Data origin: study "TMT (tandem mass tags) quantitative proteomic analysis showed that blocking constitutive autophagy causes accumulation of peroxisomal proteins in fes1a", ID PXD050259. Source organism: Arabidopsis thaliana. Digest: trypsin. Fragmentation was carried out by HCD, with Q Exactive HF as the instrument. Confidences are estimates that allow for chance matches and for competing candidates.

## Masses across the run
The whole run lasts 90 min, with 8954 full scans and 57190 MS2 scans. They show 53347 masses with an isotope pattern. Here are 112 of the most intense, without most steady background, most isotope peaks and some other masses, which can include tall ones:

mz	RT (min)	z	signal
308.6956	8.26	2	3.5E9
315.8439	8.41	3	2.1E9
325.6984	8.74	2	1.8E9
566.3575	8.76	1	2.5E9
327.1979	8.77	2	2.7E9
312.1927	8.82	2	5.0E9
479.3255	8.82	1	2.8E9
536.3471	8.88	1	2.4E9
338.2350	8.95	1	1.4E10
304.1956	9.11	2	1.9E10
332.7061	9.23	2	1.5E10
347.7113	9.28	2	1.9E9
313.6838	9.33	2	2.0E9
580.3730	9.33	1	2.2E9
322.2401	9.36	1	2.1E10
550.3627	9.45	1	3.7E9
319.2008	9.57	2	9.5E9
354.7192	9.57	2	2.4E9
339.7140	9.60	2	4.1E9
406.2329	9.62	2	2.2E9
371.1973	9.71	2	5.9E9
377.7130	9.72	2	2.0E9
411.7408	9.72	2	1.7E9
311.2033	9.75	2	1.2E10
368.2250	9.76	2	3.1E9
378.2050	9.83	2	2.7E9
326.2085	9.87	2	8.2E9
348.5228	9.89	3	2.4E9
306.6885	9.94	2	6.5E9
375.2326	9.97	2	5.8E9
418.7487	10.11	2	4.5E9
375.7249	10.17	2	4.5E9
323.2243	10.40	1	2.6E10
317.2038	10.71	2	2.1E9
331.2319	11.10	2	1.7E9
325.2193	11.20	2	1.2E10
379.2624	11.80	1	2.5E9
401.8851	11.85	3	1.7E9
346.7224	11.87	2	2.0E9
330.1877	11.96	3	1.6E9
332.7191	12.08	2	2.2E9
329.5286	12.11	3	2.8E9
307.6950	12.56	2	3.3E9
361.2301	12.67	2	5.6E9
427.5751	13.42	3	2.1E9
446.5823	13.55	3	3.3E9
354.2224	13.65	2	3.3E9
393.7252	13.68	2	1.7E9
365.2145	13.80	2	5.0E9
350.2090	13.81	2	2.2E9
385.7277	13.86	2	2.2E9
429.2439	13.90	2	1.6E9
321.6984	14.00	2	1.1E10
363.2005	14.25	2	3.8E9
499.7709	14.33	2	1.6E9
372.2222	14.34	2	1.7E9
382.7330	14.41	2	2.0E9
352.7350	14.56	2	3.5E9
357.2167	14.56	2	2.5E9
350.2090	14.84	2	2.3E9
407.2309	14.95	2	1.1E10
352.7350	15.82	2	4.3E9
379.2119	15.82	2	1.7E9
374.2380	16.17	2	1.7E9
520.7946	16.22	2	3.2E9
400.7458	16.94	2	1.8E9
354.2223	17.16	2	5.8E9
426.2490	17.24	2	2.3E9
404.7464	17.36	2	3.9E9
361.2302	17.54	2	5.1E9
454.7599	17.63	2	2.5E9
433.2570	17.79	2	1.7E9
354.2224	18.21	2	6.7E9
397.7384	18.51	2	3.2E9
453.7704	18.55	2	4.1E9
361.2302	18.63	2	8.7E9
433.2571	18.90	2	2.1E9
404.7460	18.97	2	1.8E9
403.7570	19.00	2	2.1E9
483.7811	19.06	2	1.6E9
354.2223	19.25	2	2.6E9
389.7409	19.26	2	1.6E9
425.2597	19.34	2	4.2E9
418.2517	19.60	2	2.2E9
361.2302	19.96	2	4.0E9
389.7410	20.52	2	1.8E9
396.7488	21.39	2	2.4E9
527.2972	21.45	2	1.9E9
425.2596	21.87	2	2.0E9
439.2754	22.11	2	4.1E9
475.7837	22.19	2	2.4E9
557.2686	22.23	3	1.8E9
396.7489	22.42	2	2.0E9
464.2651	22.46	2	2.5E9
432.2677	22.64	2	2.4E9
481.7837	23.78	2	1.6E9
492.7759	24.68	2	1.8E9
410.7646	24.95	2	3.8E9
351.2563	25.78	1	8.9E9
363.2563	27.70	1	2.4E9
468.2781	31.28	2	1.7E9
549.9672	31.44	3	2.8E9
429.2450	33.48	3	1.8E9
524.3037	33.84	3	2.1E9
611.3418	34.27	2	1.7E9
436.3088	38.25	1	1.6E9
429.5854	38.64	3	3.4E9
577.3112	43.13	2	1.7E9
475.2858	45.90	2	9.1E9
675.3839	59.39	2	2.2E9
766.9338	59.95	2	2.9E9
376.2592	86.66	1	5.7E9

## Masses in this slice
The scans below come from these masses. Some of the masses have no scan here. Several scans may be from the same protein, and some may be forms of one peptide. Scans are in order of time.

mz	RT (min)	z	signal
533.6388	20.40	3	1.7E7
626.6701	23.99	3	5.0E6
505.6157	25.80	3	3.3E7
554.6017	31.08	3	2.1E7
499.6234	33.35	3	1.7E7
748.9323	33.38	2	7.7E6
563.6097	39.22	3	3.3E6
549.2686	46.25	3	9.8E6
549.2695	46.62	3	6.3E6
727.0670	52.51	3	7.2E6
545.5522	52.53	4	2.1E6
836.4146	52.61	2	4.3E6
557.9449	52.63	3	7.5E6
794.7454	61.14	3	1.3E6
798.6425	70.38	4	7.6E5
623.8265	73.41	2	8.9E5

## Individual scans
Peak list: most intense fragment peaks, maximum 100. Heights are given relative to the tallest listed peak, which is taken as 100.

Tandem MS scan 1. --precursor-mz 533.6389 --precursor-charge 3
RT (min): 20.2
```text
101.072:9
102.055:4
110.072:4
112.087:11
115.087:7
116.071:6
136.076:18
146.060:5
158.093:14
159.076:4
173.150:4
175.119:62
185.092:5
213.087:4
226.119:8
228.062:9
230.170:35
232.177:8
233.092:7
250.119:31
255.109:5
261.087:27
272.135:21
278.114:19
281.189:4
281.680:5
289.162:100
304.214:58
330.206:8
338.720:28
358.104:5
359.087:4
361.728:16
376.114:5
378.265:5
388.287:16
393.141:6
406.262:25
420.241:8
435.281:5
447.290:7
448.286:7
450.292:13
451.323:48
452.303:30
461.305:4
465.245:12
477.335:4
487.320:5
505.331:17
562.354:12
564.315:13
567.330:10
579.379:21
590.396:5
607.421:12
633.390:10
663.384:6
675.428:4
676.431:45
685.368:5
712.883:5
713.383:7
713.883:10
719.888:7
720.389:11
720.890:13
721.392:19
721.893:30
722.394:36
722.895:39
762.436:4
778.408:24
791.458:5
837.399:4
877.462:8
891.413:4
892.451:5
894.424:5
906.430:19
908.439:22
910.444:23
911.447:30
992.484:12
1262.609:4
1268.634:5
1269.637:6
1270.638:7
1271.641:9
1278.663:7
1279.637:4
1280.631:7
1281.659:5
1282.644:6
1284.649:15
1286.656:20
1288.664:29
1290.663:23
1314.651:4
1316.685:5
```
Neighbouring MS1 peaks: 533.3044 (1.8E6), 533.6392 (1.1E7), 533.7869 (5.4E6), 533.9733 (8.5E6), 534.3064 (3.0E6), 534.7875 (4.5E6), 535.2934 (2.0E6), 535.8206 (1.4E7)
Peak annotations: [(101.072, "imm. Q"), (102.055, "imm. E"), (112.087, "imm. R-NH3"), (158.093, "y_1-NH3+"), (175.119, "y_1+"), (304.214, "y_2++"), (361.728, "y_3++"), (378.265, "a_1+"), (406.262, "b_1+"), (477.335, "a_2+"), (487.320, "b_2-H2O+"), (505.331, "b_2+"), (590.396, "y_2-NH3+"), (607.421, "y_2+"), (633.390, "b_3+"), (762.436, "b_4+"), (877.462, "b_5+"), (992.484, "b_6+")]
Candidates:
1) [TMTpro]-TVQEDDK[TMTpro]R	almost certain
Source protein: Glutamate NMDA receptor subunit epsilon-1, putative (DUF3598) (BFA1, F4J1U2)

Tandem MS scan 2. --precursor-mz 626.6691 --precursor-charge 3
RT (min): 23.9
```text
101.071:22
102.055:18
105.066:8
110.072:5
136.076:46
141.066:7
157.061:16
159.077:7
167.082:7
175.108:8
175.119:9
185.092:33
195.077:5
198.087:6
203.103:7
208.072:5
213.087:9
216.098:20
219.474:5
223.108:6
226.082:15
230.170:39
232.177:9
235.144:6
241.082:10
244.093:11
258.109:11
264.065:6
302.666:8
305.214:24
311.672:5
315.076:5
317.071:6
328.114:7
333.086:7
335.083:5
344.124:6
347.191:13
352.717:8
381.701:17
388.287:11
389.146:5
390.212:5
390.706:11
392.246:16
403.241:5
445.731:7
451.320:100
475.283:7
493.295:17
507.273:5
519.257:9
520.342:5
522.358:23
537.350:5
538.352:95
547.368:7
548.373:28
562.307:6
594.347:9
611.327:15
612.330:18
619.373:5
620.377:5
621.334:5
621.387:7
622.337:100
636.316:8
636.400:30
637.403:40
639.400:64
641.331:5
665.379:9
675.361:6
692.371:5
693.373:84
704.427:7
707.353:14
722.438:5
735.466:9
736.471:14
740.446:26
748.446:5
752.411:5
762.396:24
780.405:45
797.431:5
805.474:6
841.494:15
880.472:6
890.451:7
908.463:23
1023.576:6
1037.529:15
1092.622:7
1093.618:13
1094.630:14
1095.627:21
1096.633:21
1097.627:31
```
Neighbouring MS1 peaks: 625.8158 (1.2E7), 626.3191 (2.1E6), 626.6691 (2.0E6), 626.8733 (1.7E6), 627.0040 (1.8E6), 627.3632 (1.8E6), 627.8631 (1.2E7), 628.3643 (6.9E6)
Peak annotations: [(101.071, "imm. Q"), (102.055, "imm. E"), (141.066, "internal AS-H2O"), (159.077, "internal AS"), (175.108, "internal TT-CO"), (185.092, "internal TT-H2O"), (198.087, "internal SQ-H2O"), (203.103, "internal TT"), (216.098, "internal SQ"), (258.109, "internal QE"), (305.214, "whole tag"), (392.246, "b_1+"), (451.320, "y_1+"), (475.283, "b_2-H2O+"), (493.295, "b_2+"), (520.342, "y_2-H2O+"), (538.352, "y_2+"), (594.347, "a_3+"), (621.387, "y_3-H2O+"), (622.337, "b_3+"), (639.400, "y_3+"), (665.379, "a_4+"), (675.361, "b_4-H2O+"), (693.373, "b_4+"), (722.438, "y_4-H2O+"), (740.446, "y_4+"), (752.411, "a_5+"), (762.396, "b_5-H2O+"), (780.405, "b_5+"), (841.494, "y_5+"), (880.472, "a_6+"), (890.451, "b_6-H2O+"), (908.463, "b_6+")]
Candidates:
1) [TMTpro]-STEASQETTTSK[TMTpro]	almost certain
Source protein: DNA gyrase subunit B, mitochondrial (GYRBM, Q94BZ7)

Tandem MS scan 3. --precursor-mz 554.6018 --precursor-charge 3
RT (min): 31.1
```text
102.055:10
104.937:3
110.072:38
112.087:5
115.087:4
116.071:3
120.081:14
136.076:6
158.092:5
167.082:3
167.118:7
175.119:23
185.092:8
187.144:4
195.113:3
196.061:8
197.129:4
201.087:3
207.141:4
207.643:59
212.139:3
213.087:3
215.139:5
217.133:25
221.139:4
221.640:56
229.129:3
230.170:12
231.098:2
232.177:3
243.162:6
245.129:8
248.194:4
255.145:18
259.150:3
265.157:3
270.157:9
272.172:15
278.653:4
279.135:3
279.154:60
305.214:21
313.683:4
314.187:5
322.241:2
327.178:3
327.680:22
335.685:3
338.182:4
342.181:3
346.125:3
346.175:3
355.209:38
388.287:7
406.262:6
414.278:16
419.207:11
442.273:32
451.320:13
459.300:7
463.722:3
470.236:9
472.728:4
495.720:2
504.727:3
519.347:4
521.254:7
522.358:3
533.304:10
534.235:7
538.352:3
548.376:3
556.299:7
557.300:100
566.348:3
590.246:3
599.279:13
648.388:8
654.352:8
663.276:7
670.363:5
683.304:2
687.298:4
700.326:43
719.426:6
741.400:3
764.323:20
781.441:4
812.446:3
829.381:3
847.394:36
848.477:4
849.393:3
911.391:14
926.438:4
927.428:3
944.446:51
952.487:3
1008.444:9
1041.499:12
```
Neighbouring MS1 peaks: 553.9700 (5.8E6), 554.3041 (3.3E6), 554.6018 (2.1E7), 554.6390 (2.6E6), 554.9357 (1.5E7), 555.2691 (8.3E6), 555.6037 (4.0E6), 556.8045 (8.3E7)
Peak annotations: [(102.055, "imm. E"), (110.072, "imm. H"), (112.087, "imm. R-NH3"), (120.081, "imm. F"), (158.092, "y_1-NH3+"), (167.118, "internal PP-CO"), (175.119, "y_1+"), (185.092, "internal DP-CO"), (195.113, "internal PP"), (213.087, "internal DP"), (217.133, "internal PF-CO"), (221.640, "b_1++"), (231.098, "internal TE"), (245.129, "internal PF"), (255.145, "y_2-NH3+"), (272.172, "y_2+"), (279.154, "b_2++"), (305.214, "whole tag"), (327.680, "b_3++"), (342.181, "internal PPF"), (346.125, "internal TED"), (346.175, "internal PFT"), (355.209, "y_3-CH4SO+"), (414.278, "a_1+"), (419.207, "y_3+"), (442.273, "b_1+"), (470.236, "y_4-CH4SO+"), (472.728, "y_8-CH4SO++"), (495.720, "y_8-H2O++"), (504.727, "y_8++"), (534.235, "y_4+"), (557.300, "b_2+"), (590.246, "internal PFTED"), (599.279, "y_5-CH4SO+"), (654.352, "b_3+"), (663.276, "y_5+"), (687.298, "internal PPFTED"), (700.326, "y_6-CH4SO+"), (764.323, "y_6+"), (847.394, "y_7-CH4SO+"), (911.391, "y_7+"), (944.446, "y_8-CH4SO+"), (1008.444, "y_8+"), (1041.499, "y_9-CH4SO+")]
Candidates:
1) [TMTpro]-HDPPFTEDM[Oxidation]PR	almost certain
Source protein: 3-oxo-Delta(4,5)-steroid 5-beta-reductase (VEP1, Q9STX2)
Further peaks fit a co-eluting peptide: [TMTpro]-TIEAEAAHGTVTR/3 at m/z 553.97, with b_2+ 519.347, y_5+ 533.304, b_3+ 648.388, y_6+ 670.363, b_4+ 719.426, y_7+ 741.400

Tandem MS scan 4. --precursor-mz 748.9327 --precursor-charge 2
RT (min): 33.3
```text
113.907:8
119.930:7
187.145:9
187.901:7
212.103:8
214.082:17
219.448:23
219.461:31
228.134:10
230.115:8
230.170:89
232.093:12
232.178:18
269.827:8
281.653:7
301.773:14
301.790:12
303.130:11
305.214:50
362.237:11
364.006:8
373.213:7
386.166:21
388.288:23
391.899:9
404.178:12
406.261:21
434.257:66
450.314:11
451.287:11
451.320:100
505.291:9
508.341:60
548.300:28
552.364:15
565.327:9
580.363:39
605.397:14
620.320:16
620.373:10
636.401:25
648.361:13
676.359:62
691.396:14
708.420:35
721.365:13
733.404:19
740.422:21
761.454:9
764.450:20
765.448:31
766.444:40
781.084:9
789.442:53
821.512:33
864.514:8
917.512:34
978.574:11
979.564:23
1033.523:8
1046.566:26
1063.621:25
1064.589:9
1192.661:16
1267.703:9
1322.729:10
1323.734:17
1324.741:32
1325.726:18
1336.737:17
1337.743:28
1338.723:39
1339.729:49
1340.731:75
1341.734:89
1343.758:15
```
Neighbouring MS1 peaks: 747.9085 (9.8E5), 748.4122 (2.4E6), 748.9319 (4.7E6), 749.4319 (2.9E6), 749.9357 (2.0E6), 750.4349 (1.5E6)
Peak annotations: [(305.214, "whole tag"), (406.261, "a_1+"), (434.257, "b_1+"), (451.320, "y_1+"), (548.300, "b_2+"), (580.363, "y_2+"), (648.361, "a_3+"), (676.359, "b_3+"), (691.396, "y_3-NH3+"), (708.420, "y_3+"), (740.422, "prec-NH3++"), (789.442, "b_4+"), (821.512, "y_4+")]
Candidates:
1) [TMTpro]-ENQLQEK[TMTpro]	almost certain
Source protein: 3-oxo-Delta(4,5)-steroid 5-beta-reductase (VEP1, Q9STX2)

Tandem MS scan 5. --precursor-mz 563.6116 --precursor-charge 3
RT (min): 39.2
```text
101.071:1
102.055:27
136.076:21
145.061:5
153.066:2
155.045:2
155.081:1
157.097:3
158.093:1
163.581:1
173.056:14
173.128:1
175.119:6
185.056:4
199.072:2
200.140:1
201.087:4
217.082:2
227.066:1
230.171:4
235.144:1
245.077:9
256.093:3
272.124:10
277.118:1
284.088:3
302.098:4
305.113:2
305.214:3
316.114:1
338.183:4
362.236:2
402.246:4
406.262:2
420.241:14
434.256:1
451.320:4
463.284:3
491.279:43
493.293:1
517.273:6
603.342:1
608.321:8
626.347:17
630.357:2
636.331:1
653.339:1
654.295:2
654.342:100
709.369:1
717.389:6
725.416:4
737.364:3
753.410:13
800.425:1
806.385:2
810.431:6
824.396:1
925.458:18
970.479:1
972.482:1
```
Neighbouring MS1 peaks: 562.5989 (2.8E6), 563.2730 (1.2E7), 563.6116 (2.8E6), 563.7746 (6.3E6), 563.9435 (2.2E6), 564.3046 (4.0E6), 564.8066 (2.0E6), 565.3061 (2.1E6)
Peak annotations: [(102.055, "imm. E"), (158.093, "y_1-NH3+"), (175.119, "y_1+"), (305.214, "whole tag"), (402.246, "y_3+"), (406.262, "b_1+"), (493.293, "b_2+"), (517.273, "y_4+"), (608.321, "b_3+"), (630.357, "y_5+"), (709.369, "a_4+"), (717.389, "y_6+"), (737.364, "b_4+"), (800.425, "y_7-CH4SO+"), (806.385, "b_5-H2O+"), (824.396, "b_5+")]
Candidates:
1) [TMTpro]-TSDESM[Oxidation]SIDNLR selected as M+1	highly likely
Source protein: Glutamate NMDA receptor subunit epsilon-1, putative (DUF3598) (BFA1, F4J1U2)

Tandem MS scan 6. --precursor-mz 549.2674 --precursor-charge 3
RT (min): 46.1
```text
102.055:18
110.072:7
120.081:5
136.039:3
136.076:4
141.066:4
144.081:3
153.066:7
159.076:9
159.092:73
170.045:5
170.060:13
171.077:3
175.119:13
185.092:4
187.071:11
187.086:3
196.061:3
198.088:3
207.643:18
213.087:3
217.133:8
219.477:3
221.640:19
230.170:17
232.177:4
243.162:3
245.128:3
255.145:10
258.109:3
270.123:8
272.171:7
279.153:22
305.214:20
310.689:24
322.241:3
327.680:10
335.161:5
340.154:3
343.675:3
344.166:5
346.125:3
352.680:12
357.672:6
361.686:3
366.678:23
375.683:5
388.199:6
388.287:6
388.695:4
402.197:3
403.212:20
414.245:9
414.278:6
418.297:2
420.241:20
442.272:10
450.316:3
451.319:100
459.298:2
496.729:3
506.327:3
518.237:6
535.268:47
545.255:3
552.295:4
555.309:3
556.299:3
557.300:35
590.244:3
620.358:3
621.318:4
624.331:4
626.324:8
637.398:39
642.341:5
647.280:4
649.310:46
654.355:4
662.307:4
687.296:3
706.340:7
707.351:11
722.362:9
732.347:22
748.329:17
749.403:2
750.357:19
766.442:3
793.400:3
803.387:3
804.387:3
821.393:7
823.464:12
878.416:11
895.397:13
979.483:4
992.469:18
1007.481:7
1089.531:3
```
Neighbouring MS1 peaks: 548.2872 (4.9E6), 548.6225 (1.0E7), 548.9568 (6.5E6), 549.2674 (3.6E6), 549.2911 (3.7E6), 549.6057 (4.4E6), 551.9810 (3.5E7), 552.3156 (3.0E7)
Against scan 3, this peptide measures about 16.00 Da lighter. Shared peaks include that scan's b_1+, b_1++, b_2+, b_2++, b_3+, b_3++, y_1+ and y_2+. Shifted by that mass: scan 3's y_3+ to 403.212, y_4+ to 518.237, y_5+ to 647.280, y_6+ to 748.329, y_7+ to 895.397.
Peak annotations: [(102.055, "imm. E"), (110.072, "imm. H"), (120.081, "imm. F"), (175.119, "y_1+"), (221.640, "b_1++"), (255.145, "y_2-NH3+"), (272.171, "y_2+"), (279.153, "b_2++"), (305.214, "whole tag"), (327.680, "b_3++"), (346.125, "internal TED"), (403.212, "y_3+"), (414.278, "a_1+"), (442.272, "b_1+"), (496.729, "y_8++"), (518.237, "y_4+"), (545.255, "y_9++"), (557.300, "b_2+"), (590.244, "internal PFTED"), (647.280, "y_5+"), (654.355, "b_3+"), (687.296, "internal PPFTED"), (748.329, "y_6+"), (895.397, "y_7+")]
Candidates:
1) [TMTpro]-HDPPFTEDMPR	highly likely
Source protein: 3-oxo-Delta(4,5)-steroid 5-beta-reductase (VEP1, Q9STX2)
Further peaks fit a co-eluting peptide: [TMTpro]-DDNTAGEWK[TMTpro]/3 at m/z 548.62, with y_1+ 451.319, b_2+ 535.268, y_2+ 637.398, b_3+ 649.310, b_4+ 750.357, y_3+ 766.442, b_5+ 821.393, y_4+ 823.464, b_6+ 878.416

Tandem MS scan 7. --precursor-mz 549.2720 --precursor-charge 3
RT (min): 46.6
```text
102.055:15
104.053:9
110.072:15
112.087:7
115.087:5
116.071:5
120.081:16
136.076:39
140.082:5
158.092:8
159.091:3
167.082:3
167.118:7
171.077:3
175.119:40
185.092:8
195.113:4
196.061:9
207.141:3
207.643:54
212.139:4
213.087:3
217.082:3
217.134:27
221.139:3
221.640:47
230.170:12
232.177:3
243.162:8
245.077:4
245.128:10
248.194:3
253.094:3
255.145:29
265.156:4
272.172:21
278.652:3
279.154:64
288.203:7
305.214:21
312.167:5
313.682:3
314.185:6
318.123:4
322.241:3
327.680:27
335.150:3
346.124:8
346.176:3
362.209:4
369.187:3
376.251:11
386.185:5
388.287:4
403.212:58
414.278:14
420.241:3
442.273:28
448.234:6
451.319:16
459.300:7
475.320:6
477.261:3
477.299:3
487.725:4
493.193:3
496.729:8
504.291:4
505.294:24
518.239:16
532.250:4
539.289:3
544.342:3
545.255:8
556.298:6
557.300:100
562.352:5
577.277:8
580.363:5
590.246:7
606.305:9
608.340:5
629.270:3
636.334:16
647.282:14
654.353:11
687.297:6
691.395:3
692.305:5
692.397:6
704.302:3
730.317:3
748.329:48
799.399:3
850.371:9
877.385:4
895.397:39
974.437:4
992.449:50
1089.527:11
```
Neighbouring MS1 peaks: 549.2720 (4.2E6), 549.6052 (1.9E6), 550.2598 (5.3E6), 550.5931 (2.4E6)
Same precursor as scan 6. Shared peaks include that scan's y_2+, y_3+, y_4+, y_5+, y_6+, y_7+, y_8++ and y_9++.
Peak annotations: [(102.055, "imm. E"), (104.053, "imm. M"), (110.072, "imm. H"), (112.087, "imm. R-NH3"), (120.081, "imm. F"), (158.092, "y_1-NH3+"), (167.118, "internal PP-CO"), (175.119, "y_1+"), (185.092, "internal DP-CO"), (195.113, "internal PP"), (213.087, "internal DP"), (217.082, "internal ED-CO"), (217.134, "internal PF-CO"), (221.640, "b_1++"), (245.077, "internal ED"), (245.128, "internal PF"), (255.145, "y_2-NH3+"), (272.172, "y_2+"), (279.154, "b_2++"), (305.214, "whole tag"), (327.680, "b_3++"), (346.124, "internal TED"), (346.176, "internal PFT"), (386.185, "y_3-NH3+"), (403.212, "y_3+"), (414.278, "a_1+"), (442.273, "b_1+"), (487.725, "y_8-H2O++"), (493.193, "internal FTED"), (496.729, "y_8++"), (518.239, "y_4+"), (539.289, "b_2-H2O+"), (545.255, "y_9++"), (557.300, "b_2+"), (590.246, "internal PFTED"), (629.270, "y_5-H2O+"), (647.282, "y_5+"), (654.353, "b_3+"), (687.297, "internal PPFTED"), (730.317, "y_6-H2O+"), (748.329, "y_6+"), (877.385, "y_7-H2O+"), (895.397, "y_7+"), (974.437, "y_8-H2O+"), (992.449, "y_8+")]
Candidates:
1) [TMTpro]-HDPPFTEDMPR	almost certain
Source protein: 3-oxo-Delta(4,5)-steroid 5-beta-reductase (VEP1, Q9STX2)

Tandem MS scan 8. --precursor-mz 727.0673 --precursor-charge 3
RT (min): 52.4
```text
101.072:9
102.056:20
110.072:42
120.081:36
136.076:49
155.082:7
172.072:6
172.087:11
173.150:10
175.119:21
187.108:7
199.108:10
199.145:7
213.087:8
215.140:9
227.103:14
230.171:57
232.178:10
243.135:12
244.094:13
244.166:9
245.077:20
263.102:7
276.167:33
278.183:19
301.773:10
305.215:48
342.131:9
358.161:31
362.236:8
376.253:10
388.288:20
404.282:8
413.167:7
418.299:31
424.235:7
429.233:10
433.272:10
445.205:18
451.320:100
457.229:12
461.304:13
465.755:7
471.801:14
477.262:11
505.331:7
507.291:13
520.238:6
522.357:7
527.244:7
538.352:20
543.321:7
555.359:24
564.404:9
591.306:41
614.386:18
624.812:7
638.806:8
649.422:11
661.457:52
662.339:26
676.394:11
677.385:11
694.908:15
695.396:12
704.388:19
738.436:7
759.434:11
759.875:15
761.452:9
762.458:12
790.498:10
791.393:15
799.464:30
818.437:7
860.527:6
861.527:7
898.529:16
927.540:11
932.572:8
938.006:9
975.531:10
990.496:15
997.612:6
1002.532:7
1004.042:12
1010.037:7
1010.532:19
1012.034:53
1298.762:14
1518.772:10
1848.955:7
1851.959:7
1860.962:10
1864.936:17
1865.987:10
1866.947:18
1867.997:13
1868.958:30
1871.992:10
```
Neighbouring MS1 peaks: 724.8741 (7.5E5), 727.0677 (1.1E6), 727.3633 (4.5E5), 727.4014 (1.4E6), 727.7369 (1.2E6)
Peak annotations: [(102.056, "imm. E"), (305.215, "whole tag"), (362.236, "b_1+"), (451.320, "y_1+"), (564.404, "y_2+"), (638.806, "b_9++"), (661.457, "y_3+"), (662.339, "b_4+"), (694.908, "y_9++"), (759.434, "y_10++"), (759.875, "b_11++"), (790.498, "y_4+"), (791.393, "b_5+")]
Candidates:
1) [TMTpro]-GNADEAREELEPLK[TMTpro]	highly likely
Source protein: Nicotinate phosphoribosyltransferase 1 (NAPRT1, Q8RWM2)

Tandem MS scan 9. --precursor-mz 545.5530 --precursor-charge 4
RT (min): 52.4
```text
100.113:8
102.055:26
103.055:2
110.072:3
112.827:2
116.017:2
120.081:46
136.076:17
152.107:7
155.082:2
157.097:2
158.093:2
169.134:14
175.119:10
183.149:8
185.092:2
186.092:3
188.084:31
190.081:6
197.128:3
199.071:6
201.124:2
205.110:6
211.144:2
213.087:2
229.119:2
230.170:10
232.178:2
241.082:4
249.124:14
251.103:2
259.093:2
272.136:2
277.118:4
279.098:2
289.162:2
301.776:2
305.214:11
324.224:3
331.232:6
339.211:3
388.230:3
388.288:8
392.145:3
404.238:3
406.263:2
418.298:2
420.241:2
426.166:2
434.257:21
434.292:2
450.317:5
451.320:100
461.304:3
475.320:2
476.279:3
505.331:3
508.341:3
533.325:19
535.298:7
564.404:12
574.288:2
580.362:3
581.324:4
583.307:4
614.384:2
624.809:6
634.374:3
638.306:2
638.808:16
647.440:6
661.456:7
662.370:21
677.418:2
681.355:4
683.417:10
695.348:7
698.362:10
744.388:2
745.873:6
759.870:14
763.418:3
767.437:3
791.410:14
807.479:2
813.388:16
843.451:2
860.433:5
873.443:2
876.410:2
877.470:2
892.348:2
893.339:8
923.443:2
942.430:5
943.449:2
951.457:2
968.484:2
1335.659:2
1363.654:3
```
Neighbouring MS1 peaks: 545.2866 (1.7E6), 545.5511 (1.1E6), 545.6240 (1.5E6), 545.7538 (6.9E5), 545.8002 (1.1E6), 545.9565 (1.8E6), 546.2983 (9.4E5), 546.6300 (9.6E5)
The same neutral mass as scan 8, in a different charge state and at about the same time. Recurring here: scan 8's b_9++, b_11++, y_1+, y_2+ and y_3+.
Peak annotations: [(102.055, "imm. E"), (305.214, "whole tag"), (331.232, "y_3++"), (434.292, "y_1-NH3+"), (451.320, "y_1+"), (476.279, "b_2+"), (564.404, "y_2+"), (574.288, "b_8++"), (638.808, "b_9++"), (661.456, "y_3+"), (695.348, "b_10++"), (759.870, "b_11++"), (843.451, "y_12-H2O++")]
Candidates:
1) [TMTpro]-GNADEAREELEPLK[TMTpro]	almost certain
Source protein: Nicotinate phosphoribosyltransferase 1 (NAPRT1, Q8RWM2)

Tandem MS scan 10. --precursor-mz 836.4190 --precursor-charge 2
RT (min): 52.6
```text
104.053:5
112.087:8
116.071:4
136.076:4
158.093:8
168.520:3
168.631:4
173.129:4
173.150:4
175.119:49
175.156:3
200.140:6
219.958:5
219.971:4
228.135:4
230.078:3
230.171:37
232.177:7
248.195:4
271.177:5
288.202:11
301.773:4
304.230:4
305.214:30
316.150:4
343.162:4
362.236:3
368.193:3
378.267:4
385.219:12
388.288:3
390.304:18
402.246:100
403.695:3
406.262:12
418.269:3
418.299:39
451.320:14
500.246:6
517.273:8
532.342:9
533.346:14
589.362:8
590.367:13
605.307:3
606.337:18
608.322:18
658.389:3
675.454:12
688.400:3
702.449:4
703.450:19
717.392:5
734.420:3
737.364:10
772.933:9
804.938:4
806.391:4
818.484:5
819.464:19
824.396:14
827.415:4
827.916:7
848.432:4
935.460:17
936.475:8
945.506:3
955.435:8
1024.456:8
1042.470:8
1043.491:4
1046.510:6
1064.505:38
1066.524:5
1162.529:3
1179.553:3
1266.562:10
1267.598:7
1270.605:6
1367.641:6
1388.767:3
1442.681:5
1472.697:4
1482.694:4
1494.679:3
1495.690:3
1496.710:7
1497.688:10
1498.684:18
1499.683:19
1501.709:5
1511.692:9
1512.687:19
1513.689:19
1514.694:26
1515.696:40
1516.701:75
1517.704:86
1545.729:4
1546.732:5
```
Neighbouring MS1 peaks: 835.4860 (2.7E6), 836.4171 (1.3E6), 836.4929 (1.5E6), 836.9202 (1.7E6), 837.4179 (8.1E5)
Peak annotations: [(104.053, "imm. M"), (112.087, "imm. R-NH3"), (158.093, "y_1-NH3+"), (175.119, "y_1+"), (271.177, "y_2-NH3+"), (288.202, "y_2+"), (305.214, "whole tag"), (316.150, "internal SID"), (343.162, "internal IDN"), (378.267, "a_1+"), (385.219, "y_3-NH3+"), (402.246, "y_3+"), (406.262, "b_1+"), (500.246, "y_4-NH3+"), (517.273, "y_4+"), (608.322, "b_3+"), (717.392, "y_6+"), (737.364, "b_4+"), (806.391, "b_5-H2O+"), (824.396, "b_5+"), (827.415, "prec-H2O++"), (827.916, "prec-H2O++ M+1"), (848.432, "y_7+"), (935.460, "y_8+"), (955.435, "b_6+"), (1024.456, "b_7-H2O+"), (1042.470, "b_7+"), (1064.505, "y_9+"), (1266.562, "y_11+")]
Candidates:
1) [TMTpro]-TSDESMSIDNLR	highly likely
Source protein: Glutamate NMDA receptor subunit epsilon-1, putative (DUF3598) (BFA1, F4J1U2)

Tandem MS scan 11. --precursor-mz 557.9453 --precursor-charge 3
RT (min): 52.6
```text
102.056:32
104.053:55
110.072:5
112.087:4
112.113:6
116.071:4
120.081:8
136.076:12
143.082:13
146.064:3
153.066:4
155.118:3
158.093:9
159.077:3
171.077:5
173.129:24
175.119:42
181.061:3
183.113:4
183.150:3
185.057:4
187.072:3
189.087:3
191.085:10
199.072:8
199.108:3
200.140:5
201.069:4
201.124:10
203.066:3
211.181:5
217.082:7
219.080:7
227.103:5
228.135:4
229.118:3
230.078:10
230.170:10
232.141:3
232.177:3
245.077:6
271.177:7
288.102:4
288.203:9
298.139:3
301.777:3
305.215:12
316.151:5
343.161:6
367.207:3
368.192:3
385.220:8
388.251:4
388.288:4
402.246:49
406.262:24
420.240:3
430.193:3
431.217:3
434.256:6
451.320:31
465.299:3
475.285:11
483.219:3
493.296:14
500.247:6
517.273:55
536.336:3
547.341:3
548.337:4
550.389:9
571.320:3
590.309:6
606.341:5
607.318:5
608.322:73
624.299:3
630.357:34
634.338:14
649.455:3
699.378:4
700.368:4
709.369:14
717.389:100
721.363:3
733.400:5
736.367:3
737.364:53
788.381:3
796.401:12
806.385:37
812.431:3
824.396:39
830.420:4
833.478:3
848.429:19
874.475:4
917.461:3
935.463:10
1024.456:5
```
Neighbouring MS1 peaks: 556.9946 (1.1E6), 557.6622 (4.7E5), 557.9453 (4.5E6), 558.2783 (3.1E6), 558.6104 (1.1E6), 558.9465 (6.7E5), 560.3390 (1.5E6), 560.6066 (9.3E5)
Same neutral mass as scan 10, in a different charge state and at about the same time. The peaks in common include that scan's b_5+, y_1+, y_2+, y_3+, y_4+, y_6+, y_7+ and y_8+.
Peak annotations: [(102.056, "imm. E"), (104.053, "imm. M"), (112.087, "imm. R-NH3"), (158.093, "y_1-NH3+"), (173.129, "internal SI-CO"), (175.119, "y_1+"), (183.113, "internal SI-H2O"), (185.057, "internal SD-H2O"), (189.087, "internal ES-CO"), (191.085, "internal SM-CO"), (199.072, "internal ES-H2O"), (200.140, "internal NL-CO"), (201.069, "internal SM-H2O"), (201.124, "internal SI"), (203.066, "internal SD"), (217.082, "internal ES"), (219.080, "internal SM"), (228.135, "internal NL"), (229.118, "internal ID"), (230.078, "internal DN"), (245.077, "internal DE"), (271.177, "y_2-NH3+"), (288.203, "y_2+"), (298.139, "internal SID-H2O"), (305.215, "whole tag"), (316.151, "internal SID"), (343.161, "internal IDN"), (385.220, "y_3-NH3+"), (402.246, "y_3+"), (406.262, "b_1+"), (430.193, "internal SIDN"), (465.299, "a_2+"), (475.285, "b_2-H2O+"), (493.296, "b_2+"), (500.247, "y_4-NH3+"), (517.273, "y_4+"), (590.309, "b_3-H2O+"), (608.322, "b_3+"), (630.357, "y_5+"), (699.378, "y_6-H2O+"), (700.368, "y_6-NH3+"), (709.369, "a_4+"), (717.389, "y_6+"), (737.364, "b_4+"), (796.401, "a_5+"), (806.385, "b_5-H2O+"), (824.396, "b_5+"), (830.420, "y_7-H2O+"), (848.429, "y_7+"), (935.463, "y_8+"), (1024.456, "b_7-H2O+")]
Candidates:
1) [TMTpro]-TSDESMSIDNLR	almost certain
Source protein: Glutamate NMDA receptor subunit epsilon-1, putative (DUF3598) (BFA1, F4J1U2)

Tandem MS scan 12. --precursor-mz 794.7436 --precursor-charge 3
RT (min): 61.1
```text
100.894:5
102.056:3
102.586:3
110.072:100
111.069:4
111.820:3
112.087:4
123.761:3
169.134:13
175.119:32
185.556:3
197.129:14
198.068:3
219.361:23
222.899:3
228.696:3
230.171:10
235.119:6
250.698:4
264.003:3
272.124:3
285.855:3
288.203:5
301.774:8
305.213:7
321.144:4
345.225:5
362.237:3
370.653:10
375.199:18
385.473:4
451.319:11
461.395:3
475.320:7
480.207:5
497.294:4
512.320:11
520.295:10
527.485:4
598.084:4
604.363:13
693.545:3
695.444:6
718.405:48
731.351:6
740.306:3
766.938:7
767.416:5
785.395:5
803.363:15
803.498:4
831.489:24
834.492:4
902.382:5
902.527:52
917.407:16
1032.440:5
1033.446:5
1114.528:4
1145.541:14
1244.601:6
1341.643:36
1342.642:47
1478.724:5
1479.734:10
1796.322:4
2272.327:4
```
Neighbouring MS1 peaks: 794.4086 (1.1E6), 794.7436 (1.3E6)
Peak annotations: [(102.056, "imm. E"), (110.072, "imm. H"), (112.087, "imm. R-NH3"), (169.134, "internal PV-CO"), (175.119, "y_1+"), (197.129, "internal PV"), (235.119, "internal HP"), (305.213, "whole tag"), (362.237, "b_1+"), (375.199, "y_3+"), (475.320, "b_2+"), (520.295, "b_7++"), (604.363, "b_3+"), (718.405, "b_4+"), (803.363, "y_7+"), (803.498, "a_5+"), (831.489, "b_5+"), (902.527, "b_6+"), (917.407, "y_8+"), (1032.440, "y_9+"), (1033.446, "y_9+ M+1"), (1341.643, "y_12+"), (1342.642, "y_12+ M+1")]
Candidates:
1) [TMTpro]-GLENLAHPVLDNAQNDAER selected as M+2	almost certain
Source protein: Glutamate NMDA receptor subunit epsilon-1, putative (DUF3598) (BFA1, F4J1U2)

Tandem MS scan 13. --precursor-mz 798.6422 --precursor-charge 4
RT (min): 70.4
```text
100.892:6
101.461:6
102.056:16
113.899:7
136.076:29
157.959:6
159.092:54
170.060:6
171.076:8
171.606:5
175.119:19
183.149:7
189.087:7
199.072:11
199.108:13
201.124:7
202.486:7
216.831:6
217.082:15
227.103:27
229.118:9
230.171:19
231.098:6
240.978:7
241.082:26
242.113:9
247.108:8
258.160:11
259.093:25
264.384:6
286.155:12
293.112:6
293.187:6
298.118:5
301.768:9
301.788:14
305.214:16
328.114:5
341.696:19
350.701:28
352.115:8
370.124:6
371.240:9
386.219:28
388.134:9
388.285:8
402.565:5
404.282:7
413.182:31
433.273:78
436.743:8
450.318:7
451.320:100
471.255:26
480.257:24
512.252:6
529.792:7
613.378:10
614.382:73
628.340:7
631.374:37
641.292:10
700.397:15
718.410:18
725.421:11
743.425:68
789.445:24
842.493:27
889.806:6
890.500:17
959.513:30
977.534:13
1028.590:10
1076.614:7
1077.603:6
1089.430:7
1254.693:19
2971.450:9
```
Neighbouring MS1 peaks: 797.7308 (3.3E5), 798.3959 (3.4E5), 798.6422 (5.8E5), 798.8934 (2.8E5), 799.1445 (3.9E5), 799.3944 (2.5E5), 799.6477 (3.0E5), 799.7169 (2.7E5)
Peak annotations: [(102.056, "imm. E"), (136.076, "imm. Y"), (159.092, "imm. W"), (171.076, "internal TS-H2O"), (189.087, "internal TS"), (199.072, "internal SE-H2O"), (199.108, "internal PT"), (201.124, "internal VE-CO"), (217.082, "internal SE"), (227.103, "internal EP"), (229.118, "internal VE"), (231.098, "internal EE-CO"), (241.082, "internal EE-H2O"), (258.160, "internal WV-CO"), (259.093, "internal EE"), (286.155, "internal WV"), (293.112, "internal EY"), (305.214, "whole tag"), (370.124, "internal EEE-H2O"), (388.134, "internal EEE"), (413.182, "internal PEW"), (433.273, "b_1+"), (451.320, "y_1+"), (512.252, "internal PEWV"), (614.382, "y_2+"), (631.374, "b_3+"), (641.292, "internal PEWVE"), (700.397, "b_4-H2O+"), (718.410, "b_4+"), (725.421, "y_3-H2O+"), (743.425, "y_3+"), (789.445, "b_5+"), (842.493, "y_4+"), (890.500, "b_6+"), (959.513, "b_7-H2O+"), (977.534, "b_7+"), (1028.590, "y_5+"), (1254.693, "y_7+")]
Candidates:
1) [TMTpro]-QPTSATSVSEEEEEEPEWVEYK[TMTpro]	almost certain
Source protein: Glutamate NMDA receptor subunit epsilon-1, putative (DUF3598) (BFA1, F4J1U2)

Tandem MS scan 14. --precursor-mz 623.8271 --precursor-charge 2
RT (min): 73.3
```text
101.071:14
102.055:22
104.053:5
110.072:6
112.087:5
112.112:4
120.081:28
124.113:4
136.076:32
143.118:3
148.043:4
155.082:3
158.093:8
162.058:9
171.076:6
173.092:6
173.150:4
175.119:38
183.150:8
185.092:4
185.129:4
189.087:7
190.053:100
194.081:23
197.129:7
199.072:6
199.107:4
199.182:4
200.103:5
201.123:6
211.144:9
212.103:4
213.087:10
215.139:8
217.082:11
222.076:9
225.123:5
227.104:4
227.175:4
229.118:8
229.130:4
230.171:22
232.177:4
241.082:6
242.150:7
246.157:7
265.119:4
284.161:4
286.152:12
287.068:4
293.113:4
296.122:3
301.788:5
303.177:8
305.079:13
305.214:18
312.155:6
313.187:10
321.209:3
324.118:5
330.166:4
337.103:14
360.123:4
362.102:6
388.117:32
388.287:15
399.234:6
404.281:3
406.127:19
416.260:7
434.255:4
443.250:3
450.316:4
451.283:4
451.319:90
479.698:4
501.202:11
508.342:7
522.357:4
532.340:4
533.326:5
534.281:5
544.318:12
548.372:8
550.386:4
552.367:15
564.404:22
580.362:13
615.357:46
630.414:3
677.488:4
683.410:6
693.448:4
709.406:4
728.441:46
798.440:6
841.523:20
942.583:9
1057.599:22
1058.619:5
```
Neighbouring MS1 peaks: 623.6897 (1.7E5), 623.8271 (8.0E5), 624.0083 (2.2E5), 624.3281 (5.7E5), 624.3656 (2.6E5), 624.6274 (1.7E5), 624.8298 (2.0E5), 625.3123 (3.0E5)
Peak annotations: [(101.071, "imm. Q"), (104.053, "imm. M"), (112.087, "imm. R-NH3"), (158.093, "y_1-NH3+"), (162.058, "a_1+"), (175.119, "y_1+"), (190.053, "b_1+"), (241.082, "b_2-CH4SO+"), (286.152, "y_2-NH3+"), (287.068, "b_2-H2O+"), (303.177, "y_2+"), (305.079, "b_2+"), (312.155, "internal DTL-H2O"), (313.187, "internal IAQ"), (330.166, "internal DTL"), (388.117, "b_3-H2O+"), (399.234, "y_3-NH3+"), (406.127, "b_3+"), (416.260, "y_3+"), (443.250, "internal DTLI"), (501.202, "b_4-H2O+"), (544.318, "y_4+"), (615.357, "y_5+"), (728.441, "y_6+"), (841.523, "y_7+"), (1057.599, "y_9+")]
Candidates:
1) [Acetyl]-M[Oxidation]DTLIAQLQR	almost certain
Source protein: Histidine-containing phosphotransfer protein 3 (AHP3, Q9SAZ5)

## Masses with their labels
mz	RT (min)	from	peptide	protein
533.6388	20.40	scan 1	[TMTpro]-TVQEDDK[TMTpro]R	BFA1
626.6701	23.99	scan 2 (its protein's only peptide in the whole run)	[TMTpro]-STEASQETTTSK[TMTpro]	GYRBM (rests on one peptide)
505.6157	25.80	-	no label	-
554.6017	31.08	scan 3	[TMTpro]-HDPPFTEDM[Oxidation]PR	VEP1
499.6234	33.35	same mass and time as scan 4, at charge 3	[TMTpro]-ENQLQEK[TMTpro]	VEP1
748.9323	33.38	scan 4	[TMTpro]-ENQLQEK[TMTpro]	VEP1
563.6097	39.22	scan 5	[TMTpro]-TSDESM[Oxidation]SIDNLR selected as M+1	BFA1
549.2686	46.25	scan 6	[TMTpro]-HDPPFTEDMPR	VEP1
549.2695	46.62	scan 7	[TMTpro]-HDPPFTEDMPR	VEP1
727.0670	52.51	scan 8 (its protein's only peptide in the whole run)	[TMTpro]-GNADEAREELEPLK[TMTpro]	NAPRT1 (rests on one peptide)
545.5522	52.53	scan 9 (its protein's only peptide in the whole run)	[TMTpro]-GNADEAREELEPLK[TMTpro]	NAPRT1 (rests on one peptide)
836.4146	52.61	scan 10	[TMTpro]-TSDESMSIDNLR	BFA1
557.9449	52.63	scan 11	[TMTpro]-TSDESMSIDNLR	BFA1
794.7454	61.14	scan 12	[TMTpro]-GLENLAHPVLDNAQNDAER selected as M+2	BFA1
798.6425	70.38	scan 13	[TMTpro]-QPTSATSVSEEEEEEPEWVEYK[TMTpro]	BFA1
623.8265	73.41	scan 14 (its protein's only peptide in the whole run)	[Acetyl]-M[Oxidation]DTLIAQLQR	AHP3 (rests on one peptide)

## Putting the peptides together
- Scans 1, 5, 10, 11, 12 and 13: 4 peptides of Glutamate NMDA receptor subunit epsilon-1, putative (DUF3598) (BFA1, F4J1U2). These scans cover residues 44-63, 115-136 and 239-257 of its 396 residues.
- Scans 3, 4, 6 and 7: 2 peptides of 3-oxo-Delta(4,5)-steroid 5-beta-reductase (VEP1, Q9STX2). These scans cover residues 161-171 and 326-332 of its 388 residues.